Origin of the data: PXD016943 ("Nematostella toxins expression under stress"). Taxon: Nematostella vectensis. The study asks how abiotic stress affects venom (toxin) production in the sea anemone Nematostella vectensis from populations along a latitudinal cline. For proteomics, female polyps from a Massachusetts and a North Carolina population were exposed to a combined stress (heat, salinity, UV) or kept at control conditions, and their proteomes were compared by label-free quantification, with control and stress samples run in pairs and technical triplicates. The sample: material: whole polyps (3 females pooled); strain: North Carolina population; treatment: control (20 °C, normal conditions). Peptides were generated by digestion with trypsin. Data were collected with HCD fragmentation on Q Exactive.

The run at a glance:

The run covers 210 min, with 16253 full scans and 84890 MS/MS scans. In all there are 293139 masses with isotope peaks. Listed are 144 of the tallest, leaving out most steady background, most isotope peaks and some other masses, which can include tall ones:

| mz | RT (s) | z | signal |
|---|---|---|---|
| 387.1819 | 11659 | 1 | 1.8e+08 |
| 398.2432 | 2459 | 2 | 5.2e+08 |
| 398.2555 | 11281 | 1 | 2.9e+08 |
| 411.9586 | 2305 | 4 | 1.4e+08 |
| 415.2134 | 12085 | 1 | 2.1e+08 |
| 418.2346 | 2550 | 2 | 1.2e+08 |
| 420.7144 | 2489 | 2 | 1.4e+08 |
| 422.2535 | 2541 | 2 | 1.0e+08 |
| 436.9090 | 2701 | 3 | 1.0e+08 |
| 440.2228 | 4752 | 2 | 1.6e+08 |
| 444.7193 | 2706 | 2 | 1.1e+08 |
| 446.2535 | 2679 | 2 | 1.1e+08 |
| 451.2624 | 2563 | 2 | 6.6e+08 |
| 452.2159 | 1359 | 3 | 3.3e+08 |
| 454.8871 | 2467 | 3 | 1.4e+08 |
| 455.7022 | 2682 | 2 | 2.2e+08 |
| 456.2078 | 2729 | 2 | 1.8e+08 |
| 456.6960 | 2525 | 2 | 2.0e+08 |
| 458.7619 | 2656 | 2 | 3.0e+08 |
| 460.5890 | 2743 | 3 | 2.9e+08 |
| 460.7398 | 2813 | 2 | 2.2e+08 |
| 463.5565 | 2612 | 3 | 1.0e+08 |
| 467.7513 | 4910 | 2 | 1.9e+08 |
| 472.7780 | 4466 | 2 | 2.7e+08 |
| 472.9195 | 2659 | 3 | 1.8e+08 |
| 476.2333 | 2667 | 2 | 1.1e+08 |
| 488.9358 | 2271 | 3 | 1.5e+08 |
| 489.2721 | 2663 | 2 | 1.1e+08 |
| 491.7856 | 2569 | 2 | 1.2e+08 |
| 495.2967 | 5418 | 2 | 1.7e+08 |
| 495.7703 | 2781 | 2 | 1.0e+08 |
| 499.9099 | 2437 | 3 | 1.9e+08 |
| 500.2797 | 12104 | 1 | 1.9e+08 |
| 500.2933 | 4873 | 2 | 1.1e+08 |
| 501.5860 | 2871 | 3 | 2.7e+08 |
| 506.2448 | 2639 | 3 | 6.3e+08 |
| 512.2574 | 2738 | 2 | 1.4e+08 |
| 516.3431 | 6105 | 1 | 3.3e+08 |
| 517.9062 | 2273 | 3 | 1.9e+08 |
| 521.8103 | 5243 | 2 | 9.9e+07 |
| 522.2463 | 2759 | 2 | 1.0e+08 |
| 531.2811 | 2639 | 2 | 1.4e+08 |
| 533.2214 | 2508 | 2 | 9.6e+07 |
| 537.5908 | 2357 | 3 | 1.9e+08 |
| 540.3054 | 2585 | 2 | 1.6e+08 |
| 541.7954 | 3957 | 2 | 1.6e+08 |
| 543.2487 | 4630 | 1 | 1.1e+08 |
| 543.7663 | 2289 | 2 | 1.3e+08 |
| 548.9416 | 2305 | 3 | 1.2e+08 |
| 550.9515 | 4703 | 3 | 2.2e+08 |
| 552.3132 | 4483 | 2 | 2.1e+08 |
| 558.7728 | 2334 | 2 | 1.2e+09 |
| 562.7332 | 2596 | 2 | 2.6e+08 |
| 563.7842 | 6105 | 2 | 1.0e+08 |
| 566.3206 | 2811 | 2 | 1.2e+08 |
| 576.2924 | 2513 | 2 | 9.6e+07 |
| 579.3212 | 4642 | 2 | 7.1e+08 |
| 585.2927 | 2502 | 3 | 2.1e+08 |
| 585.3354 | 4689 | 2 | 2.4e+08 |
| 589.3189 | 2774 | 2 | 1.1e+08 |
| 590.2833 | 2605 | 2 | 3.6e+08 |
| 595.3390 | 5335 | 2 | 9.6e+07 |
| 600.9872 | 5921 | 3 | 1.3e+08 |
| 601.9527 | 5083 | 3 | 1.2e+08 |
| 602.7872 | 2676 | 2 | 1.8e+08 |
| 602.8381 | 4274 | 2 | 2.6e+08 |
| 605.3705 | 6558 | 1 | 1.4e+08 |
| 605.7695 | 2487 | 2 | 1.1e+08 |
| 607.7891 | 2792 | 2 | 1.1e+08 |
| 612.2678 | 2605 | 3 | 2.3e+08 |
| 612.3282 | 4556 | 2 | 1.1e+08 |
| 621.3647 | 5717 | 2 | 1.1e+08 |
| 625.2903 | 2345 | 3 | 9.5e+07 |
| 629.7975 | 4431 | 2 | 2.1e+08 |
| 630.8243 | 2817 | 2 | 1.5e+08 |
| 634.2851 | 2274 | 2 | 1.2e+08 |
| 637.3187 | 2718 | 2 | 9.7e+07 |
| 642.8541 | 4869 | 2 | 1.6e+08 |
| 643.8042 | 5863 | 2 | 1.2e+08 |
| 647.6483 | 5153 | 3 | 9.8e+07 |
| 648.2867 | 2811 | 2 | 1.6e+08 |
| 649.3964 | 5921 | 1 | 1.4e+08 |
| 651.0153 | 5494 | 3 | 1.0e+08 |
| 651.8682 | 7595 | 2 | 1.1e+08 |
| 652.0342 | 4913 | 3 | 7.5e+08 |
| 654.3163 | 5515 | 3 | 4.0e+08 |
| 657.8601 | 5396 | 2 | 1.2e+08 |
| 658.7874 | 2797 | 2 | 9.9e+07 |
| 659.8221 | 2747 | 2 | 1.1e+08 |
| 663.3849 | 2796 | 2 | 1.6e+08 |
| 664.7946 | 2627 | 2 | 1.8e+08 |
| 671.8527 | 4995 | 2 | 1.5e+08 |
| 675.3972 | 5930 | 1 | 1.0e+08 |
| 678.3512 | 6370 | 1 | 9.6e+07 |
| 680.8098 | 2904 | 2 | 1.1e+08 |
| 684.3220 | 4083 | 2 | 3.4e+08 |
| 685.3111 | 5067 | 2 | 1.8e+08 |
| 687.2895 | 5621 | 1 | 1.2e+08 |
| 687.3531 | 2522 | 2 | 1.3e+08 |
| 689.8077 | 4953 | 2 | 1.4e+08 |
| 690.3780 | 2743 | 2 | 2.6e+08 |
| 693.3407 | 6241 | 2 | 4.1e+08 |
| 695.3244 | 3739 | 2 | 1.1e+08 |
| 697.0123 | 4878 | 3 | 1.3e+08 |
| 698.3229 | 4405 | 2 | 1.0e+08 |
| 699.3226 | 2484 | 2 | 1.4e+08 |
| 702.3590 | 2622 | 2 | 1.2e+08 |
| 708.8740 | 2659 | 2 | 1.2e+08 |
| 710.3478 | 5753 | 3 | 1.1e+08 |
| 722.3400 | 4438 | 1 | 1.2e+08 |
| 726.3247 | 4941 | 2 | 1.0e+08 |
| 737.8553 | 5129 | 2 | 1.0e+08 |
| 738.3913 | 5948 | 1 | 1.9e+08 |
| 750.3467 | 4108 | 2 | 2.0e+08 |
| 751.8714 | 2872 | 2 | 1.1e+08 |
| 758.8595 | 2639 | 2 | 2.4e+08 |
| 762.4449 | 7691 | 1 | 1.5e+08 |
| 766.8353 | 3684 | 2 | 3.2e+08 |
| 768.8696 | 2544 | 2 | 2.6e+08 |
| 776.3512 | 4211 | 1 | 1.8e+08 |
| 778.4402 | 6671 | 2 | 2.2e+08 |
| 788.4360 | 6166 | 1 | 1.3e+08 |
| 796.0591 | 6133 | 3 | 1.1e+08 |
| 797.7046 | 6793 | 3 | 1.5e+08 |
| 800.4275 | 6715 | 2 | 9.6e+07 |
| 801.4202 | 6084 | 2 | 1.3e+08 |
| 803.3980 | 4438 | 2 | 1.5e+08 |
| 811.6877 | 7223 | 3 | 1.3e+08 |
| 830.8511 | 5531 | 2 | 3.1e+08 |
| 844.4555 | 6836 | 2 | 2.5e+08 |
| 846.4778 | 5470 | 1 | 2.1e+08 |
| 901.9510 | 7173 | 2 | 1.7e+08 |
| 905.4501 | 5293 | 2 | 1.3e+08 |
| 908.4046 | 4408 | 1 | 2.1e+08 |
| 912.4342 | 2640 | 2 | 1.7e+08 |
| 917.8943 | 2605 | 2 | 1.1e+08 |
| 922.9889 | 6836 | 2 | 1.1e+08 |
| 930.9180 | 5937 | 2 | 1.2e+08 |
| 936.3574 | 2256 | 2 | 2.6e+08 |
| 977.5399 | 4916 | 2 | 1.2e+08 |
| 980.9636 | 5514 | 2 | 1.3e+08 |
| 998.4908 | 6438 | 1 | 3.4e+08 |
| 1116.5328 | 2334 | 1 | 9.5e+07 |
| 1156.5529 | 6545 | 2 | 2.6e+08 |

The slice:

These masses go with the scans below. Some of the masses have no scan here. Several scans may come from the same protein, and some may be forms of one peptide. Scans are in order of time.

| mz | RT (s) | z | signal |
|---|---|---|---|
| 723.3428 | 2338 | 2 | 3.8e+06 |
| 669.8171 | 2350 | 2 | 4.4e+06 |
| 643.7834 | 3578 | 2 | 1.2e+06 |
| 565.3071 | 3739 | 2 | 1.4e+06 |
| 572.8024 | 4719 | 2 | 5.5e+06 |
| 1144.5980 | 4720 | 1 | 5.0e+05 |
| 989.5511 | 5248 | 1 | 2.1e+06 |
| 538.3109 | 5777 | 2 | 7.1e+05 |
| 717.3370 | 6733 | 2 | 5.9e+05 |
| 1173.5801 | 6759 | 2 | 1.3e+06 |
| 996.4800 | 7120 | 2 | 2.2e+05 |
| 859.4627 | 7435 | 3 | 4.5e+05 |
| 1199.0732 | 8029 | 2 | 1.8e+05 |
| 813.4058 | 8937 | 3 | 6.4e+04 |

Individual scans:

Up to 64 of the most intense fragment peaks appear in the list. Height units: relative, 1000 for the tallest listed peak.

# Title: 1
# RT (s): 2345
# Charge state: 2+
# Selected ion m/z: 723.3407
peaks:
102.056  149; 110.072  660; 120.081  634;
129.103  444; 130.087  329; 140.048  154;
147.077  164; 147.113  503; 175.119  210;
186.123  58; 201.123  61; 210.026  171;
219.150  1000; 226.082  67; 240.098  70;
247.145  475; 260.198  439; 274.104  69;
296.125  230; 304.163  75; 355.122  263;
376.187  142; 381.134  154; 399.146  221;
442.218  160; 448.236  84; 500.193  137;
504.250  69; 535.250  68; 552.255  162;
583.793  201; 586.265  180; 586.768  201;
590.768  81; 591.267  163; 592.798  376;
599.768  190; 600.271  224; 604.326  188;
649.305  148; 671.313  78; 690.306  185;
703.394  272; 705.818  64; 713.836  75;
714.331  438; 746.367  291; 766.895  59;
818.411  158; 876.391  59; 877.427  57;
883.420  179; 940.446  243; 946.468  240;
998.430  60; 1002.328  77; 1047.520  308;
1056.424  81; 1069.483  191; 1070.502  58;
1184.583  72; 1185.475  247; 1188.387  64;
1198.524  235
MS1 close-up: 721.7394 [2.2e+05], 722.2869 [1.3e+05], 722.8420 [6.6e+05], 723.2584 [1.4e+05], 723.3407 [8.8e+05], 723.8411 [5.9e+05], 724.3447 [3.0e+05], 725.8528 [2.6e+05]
Annotation:
* 175.119 = y1 +R
* 448.236 = y3 +IC(cam)
* 604.326 = y5 +GV
* 703.394 = y6 +V
* 818.411 = y7 +D
* 946.468 = y8 +Q
* 1047.520 = y9 +T
* 1184.583 = y10 +H
* 592.798 = y10²⁺
* 399.146 = b3 +C(cam)TH
* 500.193 = b4 +T
* 998.430 = b9
* 583.793 = y10-H2O²⁺
* 381.134 = b3-H2O
* 714.331 = parent-H2O²⁺
* 110.072 = Imm-H
Sequences that fit: {"C(cam)THTQDVGVIC(cam)R": "very strong"}

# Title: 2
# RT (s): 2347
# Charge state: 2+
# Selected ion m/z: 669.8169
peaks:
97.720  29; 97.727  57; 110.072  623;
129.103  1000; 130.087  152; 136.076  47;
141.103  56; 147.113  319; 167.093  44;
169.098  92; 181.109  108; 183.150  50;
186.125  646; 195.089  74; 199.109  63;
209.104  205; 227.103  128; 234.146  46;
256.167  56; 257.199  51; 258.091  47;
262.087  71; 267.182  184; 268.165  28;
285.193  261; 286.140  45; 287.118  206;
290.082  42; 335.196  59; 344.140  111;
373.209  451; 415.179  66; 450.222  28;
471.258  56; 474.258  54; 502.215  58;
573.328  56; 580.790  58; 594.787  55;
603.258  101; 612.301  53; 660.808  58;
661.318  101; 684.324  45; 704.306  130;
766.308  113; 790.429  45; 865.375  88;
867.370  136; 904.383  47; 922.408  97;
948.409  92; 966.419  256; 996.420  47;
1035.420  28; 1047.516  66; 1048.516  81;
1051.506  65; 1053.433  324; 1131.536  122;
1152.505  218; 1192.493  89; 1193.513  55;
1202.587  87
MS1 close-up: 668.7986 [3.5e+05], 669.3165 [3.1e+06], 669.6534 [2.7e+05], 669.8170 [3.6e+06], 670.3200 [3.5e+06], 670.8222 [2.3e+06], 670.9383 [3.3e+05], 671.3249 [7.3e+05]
Annotation:
* 147.113 = y1 +K
* 373.209 = y3 +PE
* 474.258 = y4 +T
* 573.328 = y5 +V
* 612.301 = y10²⁺
* 766.308 = b6
* 865.375 = b7 +V
* 966.419 = b8 +T
* 129.103 = y1-H2O
* 130.087 = y1-NH3
* 948.409 = b8-H2O
* 660.808 = parent-H2O²⁺
* 136.076 = Imm-Y
Sequences that fit: {"DYTRDDVTPEK": "very strong"}

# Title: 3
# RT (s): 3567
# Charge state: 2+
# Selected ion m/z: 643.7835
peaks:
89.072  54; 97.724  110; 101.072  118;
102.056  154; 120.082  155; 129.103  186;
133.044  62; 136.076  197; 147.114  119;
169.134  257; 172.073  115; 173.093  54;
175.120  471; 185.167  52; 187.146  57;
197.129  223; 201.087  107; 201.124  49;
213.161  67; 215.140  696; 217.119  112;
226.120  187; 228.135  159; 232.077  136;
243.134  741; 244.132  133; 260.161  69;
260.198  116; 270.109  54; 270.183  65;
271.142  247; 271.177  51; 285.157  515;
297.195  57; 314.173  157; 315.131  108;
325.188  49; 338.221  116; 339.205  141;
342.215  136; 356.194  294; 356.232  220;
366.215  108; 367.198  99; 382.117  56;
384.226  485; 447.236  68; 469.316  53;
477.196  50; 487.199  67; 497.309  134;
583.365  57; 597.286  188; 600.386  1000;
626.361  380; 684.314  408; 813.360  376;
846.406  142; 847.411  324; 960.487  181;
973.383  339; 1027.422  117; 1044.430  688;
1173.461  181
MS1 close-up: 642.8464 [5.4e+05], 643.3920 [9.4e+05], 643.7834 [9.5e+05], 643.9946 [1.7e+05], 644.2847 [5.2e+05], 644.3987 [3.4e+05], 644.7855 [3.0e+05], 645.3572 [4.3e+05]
Annotation:
* 175.120 = y1 +R
* 597.286 = y5
* 684.314 = y6 +S
* 813.360 = y7 +E
* 973.383 = y8 +C(cam)
* 487.199 = y8²⁺
* 1044.430 = y9 +A
* 1173.461 = y10 +E
* 243.134 = b2 +IE
* 314.173 = b3 +A
* 215.140 = a2
* 102.056 = Imm-E
* 120.082 = Imm-F
* 133.044 = Imm-C(cam)
Sequences that fit: {"IEAC(cam)ESGSMFR": "very strong"}

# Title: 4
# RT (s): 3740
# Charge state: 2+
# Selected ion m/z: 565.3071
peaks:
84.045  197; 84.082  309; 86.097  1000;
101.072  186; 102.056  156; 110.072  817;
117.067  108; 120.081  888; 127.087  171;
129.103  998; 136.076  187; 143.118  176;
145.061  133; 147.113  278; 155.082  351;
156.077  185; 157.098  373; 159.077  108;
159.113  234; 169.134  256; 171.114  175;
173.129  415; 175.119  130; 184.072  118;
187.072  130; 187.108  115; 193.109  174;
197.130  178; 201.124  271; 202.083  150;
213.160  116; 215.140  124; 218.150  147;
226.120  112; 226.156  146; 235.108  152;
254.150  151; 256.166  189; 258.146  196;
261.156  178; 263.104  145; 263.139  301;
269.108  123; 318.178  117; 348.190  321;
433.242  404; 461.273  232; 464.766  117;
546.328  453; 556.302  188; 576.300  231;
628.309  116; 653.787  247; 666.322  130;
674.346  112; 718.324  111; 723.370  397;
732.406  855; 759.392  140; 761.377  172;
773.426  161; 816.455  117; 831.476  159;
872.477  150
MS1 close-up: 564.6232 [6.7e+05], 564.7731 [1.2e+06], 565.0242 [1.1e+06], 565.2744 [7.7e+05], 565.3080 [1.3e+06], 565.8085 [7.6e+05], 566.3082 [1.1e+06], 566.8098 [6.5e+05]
Annotation:
* 147.113 = y1 +K
* 218.150 = y2 +A
* 433.242 = y4 +SQ
* 546.328 = y5 +I
* 732.406 = y6 +W
* 831.476 = y7 +V
* 464.766 = y8²⁺ +P
* 145.061 = b2 +GS
* 202.083 = b3 +G
* 129.103 = y1-H2O
* 201.124 = y2-NH3
* 184.072 = b3-H2O
* 117.067 = a2
* 556.302 = parent-H2O²⁺
* 254.150 = int GPV
* 84.045 = Imm-Q-NH3
* 84.082 = Imm-K-NH3
* 86.097 = Imm-L/I
* 101.072 = Imm-Q
Sequences that fit: {"GSGPVWISQAK": "very strong"}

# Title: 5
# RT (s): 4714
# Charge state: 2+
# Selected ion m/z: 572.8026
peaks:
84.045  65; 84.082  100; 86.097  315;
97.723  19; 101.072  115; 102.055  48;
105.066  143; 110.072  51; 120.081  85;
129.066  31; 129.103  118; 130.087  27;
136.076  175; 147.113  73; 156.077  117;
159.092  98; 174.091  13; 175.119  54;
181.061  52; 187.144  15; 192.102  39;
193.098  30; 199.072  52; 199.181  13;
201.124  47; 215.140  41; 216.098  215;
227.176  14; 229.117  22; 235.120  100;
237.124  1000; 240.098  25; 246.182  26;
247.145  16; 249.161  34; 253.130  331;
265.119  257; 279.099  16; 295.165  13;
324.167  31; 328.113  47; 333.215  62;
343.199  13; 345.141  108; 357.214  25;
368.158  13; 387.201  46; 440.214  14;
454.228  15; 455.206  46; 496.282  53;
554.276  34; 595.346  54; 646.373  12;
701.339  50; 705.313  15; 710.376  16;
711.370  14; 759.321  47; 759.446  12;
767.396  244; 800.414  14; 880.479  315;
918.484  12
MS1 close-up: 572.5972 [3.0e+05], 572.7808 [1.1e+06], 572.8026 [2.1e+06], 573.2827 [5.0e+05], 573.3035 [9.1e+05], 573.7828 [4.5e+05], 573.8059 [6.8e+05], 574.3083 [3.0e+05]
Annotation:
* 147.113 = y1 +K
* 246.182 = y2 +V
* 333.215 = y3 +S
* 496.282 = y4 +Y
* 595.346 = y5 +V
* 710.376 = y6 +D
* 767.396 = y7 +G
* 880.479 = y8 +L
* 265.119 = b2 +TY
* 129.103 = y1-H2O
* 130.087 = y1-NH3
* 237.124 = a2
* 84.082 = Imm-K-NH3
* 86.097 = Imm-L/I
* 136.076 = Imm-Y
Sequences that fit: {"TYLGDVYSVK": "very strong"}

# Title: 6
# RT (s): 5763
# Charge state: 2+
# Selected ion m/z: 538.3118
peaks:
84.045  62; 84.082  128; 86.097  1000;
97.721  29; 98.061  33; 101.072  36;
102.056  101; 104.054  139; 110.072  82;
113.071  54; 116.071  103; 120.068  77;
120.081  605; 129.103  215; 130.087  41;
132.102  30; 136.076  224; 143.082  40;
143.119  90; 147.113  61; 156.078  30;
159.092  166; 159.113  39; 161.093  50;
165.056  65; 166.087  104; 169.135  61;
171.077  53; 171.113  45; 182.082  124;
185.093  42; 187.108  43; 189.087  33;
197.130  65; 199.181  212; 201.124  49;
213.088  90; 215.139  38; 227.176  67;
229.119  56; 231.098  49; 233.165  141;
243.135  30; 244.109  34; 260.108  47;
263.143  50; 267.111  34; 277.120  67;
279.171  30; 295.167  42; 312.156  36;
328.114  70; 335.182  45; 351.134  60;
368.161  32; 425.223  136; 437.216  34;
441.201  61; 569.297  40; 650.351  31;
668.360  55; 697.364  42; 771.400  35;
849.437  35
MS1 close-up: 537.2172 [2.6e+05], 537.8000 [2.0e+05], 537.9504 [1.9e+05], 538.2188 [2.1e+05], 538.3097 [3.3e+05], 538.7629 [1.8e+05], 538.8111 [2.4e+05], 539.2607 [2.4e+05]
Annotation: no assignments
Sequences that fit: no confident match

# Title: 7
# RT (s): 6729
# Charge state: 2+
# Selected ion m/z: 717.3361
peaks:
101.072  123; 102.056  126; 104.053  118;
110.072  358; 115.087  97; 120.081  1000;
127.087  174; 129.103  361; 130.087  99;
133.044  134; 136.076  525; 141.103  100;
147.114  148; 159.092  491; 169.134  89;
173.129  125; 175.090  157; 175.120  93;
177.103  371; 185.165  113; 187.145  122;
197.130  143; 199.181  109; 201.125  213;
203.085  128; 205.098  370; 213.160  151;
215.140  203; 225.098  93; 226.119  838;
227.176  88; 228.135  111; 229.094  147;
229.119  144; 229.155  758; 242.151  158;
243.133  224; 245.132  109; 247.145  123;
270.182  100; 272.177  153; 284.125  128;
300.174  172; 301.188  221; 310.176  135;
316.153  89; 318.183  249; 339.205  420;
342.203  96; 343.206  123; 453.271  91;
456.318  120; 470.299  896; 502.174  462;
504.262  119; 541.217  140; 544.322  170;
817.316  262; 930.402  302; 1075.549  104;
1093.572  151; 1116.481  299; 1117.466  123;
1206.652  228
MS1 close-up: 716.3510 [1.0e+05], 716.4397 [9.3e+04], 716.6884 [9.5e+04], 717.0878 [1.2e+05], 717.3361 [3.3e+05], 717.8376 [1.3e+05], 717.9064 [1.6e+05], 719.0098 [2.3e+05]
Annotation:
* 502.174 = y4
* 817.316 = y7 +DTV
* 930.402 = y8 +L
* 1116.481 = y9 +W
* 205.098 = b2 +GF
* 318.183 = b3 +I
* 504.262 = b4 +W
* 300.174 = b3-H2O
* 177.103 = a2
* 316.153 = int DTV
* 102.056 = Imm-E
* 110.072 = Imm-H
* 120.081 = Imm-F
* 133.044 = Imm-C(cam)
* 159.092 = Imm-W
Sequences that fit: {"GFIWLDTVHC(cam)EG": "moderate"}

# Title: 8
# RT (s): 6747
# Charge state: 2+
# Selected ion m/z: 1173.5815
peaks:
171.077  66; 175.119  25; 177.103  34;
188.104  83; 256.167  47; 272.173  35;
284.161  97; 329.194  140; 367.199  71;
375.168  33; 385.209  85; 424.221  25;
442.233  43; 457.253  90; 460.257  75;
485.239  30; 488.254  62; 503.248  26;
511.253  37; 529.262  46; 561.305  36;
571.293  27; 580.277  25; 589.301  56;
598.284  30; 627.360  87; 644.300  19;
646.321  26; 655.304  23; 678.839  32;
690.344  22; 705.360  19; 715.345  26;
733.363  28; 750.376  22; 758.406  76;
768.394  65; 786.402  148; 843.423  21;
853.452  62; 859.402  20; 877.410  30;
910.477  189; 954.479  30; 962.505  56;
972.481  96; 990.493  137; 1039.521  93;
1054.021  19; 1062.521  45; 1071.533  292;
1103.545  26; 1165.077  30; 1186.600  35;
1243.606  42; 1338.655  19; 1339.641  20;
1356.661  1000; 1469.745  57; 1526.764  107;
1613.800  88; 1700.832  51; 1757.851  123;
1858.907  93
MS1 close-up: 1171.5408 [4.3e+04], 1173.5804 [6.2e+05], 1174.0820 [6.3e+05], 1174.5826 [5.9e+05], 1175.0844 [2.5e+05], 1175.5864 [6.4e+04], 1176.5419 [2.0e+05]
Annotation:
* 175.119 = y1 +R
* 272.173 = y2 +P
* 329.194 = y3 +G
* 457.253 = y4 +Q
* 627.360 = y6 +GI
* 853.452 = y8 +PE
* 910.477 = y9 +G
* 1039.521 = y10 +E
* 1186.600 = y11 +F
* 1243.606 = y12 +G
* 1356.661 = y13 +P(ox)
* 678.839 = y13²⁺
* 1469.745 = y14 +L
* 1526.764 = y15 +G
* 1613.800 = y16 +S
* 1700.832 = y17 +S
* 1757.851 = y18 +G
* 1858.907 = y19 +T
* 1071.533 = y22²⁺ +P(ox)GL
* 375.168 = b4
* 488.254 = b5 +L
* 589.301 = b6 +T
* 646.321 = b7 +G
* 733.363 = b8 +S
* 877.410 = b10 +SG
* 990.493 = b11 +L
* 1103.545 = b12 +P(ox)
* 1338.655 = y13-H2O
* 1339.641 = y13-NH3
* 1062.521 = y22-H2O²⁺
* 571.293 = b6-H2O
* 715.345 = b8-H2O
* 859.402 = b10-H2O
* 972.481 = b11-H2O
* 177.103 = a2
* 460.257 = a5
* 561.305 = a6
* 705.360 = a8
* 962.505 = a11
* 171.077 = int P(ox)G
* 284.161 = int P(ox)GL
* 385.209 = int P(ox)GLT
* 442.233 = int P(ox)GLTG
* 529.262 = int P(ox)GLTGS
Sequences that fit: {"GFP(ox)GLTGSSGLP(ox)GFEGPEGIQGPR": "moderate"}

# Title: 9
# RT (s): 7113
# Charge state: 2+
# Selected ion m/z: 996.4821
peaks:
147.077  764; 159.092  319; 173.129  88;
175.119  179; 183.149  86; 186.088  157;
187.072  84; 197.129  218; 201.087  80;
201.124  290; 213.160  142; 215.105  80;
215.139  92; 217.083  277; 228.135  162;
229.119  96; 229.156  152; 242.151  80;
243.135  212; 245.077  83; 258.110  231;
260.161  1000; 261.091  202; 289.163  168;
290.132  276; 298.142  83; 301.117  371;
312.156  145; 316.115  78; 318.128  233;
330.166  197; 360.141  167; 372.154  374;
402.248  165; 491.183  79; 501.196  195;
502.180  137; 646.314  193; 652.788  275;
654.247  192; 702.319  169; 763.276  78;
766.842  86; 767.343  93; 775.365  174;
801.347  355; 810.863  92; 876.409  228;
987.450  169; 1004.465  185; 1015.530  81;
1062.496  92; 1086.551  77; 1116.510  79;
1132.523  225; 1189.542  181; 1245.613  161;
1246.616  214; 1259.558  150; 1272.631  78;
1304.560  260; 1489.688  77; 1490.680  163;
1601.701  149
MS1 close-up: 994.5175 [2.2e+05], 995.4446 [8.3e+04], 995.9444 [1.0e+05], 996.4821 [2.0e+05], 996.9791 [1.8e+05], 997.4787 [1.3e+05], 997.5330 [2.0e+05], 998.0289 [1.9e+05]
Annotation:
* 147.077 = y1 +Q
* 260.161 = y2 +L
* 318.128 = b2 +WM
* 763.276 = b6
* 1189.542 = b10
* 1304.560 = b11 +D
* 652.788 = b11²⁺
* 702.319 = b12²⁺ +V
* 766.842 = b13²⁺ +E
* 242.151 = y2-H2O
* 243.135 = y2-NH3
* 1601.701 = b14-H2O
* 801.347 = b14-H2O²⁺
* 290.132 = a2
* 312.156 = int ESL-H2O
* 330.166 = int ESL
* 159.092 = Imm-W
* 767.343 = b13²⁺ M+1
Sequences that fit: {"WMENSDKANLDVESLLQ": "very strong"}

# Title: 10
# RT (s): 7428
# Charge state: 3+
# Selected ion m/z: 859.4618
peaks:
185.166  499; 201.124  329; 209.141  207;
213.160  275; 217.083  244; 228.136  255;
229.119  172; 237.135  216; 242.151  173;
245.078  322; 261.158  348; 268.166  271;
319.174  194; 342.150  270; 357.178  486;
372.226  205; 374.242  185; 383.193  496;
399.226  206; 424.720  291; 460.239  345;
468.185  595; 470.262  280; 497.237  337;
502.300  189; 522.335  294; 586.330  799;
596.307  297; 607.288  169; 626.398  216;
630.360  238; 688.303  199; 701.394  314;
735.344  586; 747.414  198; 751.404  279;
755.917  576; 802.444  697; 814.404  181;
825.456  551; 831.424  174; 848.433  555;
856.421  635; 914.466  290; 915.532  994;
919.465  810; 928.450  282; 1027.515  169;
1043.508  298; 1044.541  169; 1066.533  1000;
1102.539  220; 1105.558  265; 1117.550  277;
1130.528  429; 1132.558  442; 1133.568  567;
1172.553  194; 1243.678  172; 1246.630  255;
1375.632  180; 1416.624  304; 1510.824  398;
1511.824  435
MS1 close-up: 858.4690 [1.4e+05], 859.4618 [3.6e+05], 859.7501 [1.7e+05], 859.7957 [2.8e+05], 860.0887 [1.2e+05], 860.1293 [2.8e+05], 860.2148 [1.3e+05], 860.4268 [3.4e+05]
Annotation:
* 261.158 = y2 +NK
* 374.242 = y3 +L
* 502.300 = y4 +Q
* 630.360 = y5 +Q
* 701.394 = y6 +A
* 802.444 = y7 +T
* 915.532 = y8 +L
* 1243.678 = y11 +DNV
* 1510.824 = y14 +PGL
* 755.917 = y14²⁺
* 468.185 = b5
* 735.344 = b8 +PGL
* 848.433 = b9 +I
* 424.720 = b9²⁺
* 919.465 = b10 +A
* 460.239 = b10²⁺
* 1066.533 = b11 +F
* 831.424 = b17²⁺
* 747.414 = y14-NH3²⁺
* 268.166 = int PGL
* 383.193 = int PGLD
* 497.237 = int PGLDN
* 596.307 = int PGLDNV
* 1511.824 = y14 M+1
Sequences that fit: {"SDHGAPGLIAFPGLDNVLTAQQLNK": "very strong"}

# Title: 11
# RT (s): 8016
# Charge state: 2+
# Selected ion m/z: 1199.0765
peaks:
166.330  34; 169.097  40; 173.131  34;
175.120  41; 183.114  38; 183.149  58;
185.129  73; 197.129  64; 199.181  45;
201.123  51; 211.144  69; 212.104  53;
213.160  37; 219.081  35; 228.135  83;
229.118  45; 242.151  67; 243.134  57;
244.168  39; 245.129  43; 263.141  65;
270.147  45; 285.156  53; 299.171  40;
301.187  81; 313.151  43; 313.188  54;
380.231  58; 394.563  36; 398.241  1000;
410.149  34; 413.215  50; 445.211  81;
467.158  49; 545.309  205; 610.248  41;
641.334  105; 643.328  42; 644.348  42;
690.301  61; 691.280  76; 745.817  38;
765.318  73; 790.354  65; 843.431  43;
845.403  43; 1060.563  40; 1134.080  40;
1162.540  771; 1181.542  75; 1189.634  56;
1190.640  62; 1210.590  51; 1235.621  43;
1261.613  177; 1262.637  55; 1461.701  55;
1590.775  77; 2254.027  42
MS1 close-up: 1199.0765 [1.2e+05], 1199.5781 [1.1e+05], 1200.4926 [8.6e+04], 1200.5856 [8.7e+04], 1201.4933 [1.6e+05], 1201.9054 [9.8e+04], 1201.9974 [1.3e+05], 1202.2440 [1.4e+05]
Annotation:
* 301.187 = y3 +PGK
* 398.241 = y4 +P
* 545.309 = y5 +F
* 1162.540 = y10
* 1261.613 = y11 +V
* 1461.701 = y13 +SL
* 1590.775 = y14 +E
* 242.151 = b2 +QL
* 299.171 = b3 +G
* 1235.621 = b11
* 380.231 = y4-H2O
* 445.211 = b4-NH3
* 690.301 = b6-H2O
* 691.280 = b6-NH3
* 790.354 = b7-NH3
* 183.114 = int SL-H2O
* 197.129 = int VP
* 201.123 = int SL
* 213.160 = int LV
* 229.118 = int VE
* 245.129 = int FP
* 467.158 = int GYMD
Sequences that fit: {"QLGYMDVESLVPC(cam)C(cam)SIFPPGK": "strong"}

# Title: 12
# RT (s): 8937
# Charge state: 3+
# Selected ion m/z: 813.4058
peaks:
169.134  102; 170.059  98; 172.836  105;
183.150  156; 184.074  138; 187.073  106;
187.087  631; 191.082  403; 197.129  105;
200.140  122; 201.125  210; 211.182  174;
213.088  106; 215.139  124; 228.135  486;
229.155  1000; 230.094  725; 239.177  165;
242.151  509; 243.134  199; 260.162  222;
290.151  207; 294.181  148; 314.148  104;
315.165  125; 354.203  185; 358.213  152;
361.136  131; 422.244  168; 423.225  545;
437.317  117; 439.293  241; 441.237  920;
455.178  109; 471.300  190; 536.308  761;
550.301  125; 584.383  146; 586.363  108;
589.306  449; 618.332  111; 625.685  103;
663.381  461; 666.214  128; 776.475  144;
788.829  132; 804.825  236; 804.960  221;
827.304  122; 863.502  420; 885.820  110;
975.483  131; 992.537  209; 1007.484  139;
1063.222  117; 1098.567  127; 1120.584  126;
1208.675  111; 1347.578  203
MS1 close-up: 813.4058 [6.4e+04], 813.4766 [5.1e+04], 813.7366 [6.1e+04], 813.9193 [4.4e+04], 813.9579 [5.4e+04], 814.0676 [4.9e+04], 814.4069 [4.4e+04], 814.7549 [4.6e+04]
Annotation:
* 294.181 = y2 +FK
* 422.244 = y3 +Q
* 550.301 = y4 +Q
* 663.381 = y5 +L
* 776.475 = y6 +L
* 863.502 = y7 +S
* 992.537 = y8 +E
* 230.094 = b1 +(carb)-W
* 361.136 = b2 +M
* 1347.578 = b11
Sequences that fit: {"(carb)-WMENSDKANLDVESLLQQFK": "strong"}

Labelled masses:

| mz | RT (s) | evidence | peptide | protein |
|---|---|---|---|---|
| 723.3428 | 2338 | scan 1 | C(cam)THTQDVGVIC(cam)R | SRCR domain-containing protein (A7SDU8) |
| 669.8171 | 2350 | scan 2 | DYTRDDVTPEK | legumain (A7STU6) |
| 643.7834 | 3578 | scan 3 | IEAC(cam)ESGSMFR | legumain (A7STU6) |
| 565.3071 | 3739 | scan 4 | GSGPVWISQAK | SRCR domain-containing protein (A7SDU8) |
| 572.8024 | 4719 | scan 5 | TYLGDVYSVK | legumain (A7STU6) |
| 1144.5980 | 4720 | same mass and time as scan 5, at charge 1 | TYLGDVYSVK | legumain (A7STU6) |
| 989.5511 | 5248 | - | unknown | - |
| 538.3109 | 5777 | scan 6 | unknown | - |
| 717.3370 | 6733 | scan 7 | GFIWLDTVHC(cam)EG (uncertain) | SRCR domain-containing protein (A7SDU8), if the peptide is right |
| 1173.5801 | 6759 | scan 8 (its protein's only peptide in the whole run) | GFP(ox)GLTGSSGLP(ox)GFEGPEGIQGPR (uncertain) | Collagen IV NC1 domain-containing protein (V9GW22), if the peptide is right (rests on one peptide) |
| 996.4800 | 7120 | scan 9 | WMENSDKANLDVESLLQ | legumain (A7STU6) |
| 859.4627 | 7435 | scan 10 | SDHGAPGLIAFPGLDNVLTAQQLNK | legumain (A7STU6) |
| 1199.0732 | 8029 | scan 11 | QLGYMDVESLVPC(cam)C(cam)SIFPPGK | SRCR domain-containing protein (A7SDU8) |
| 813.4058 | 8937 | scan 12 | (carb)-WMENSDKANLDVESLLQQFK | legumain (A7STU6) |

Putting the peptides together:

- Scans 1, 4 and 11: 3 peptides of SRCR domain-containing protein (NEMVEDRAFT_v1g114476, A7SDU8). These scans cover residues 42-62, 92-103 and 169-179 of its 225 residues. Scan 7 may belong here too.
- Scans 2, 3, 5, 9, 10 and 12: 6 peptides of legumain (NEMVEDRAFT_v1g233595, A7STU6). These scans cover residues 111-121, 155-179, 197-207 and 239-268 of its 445 residues.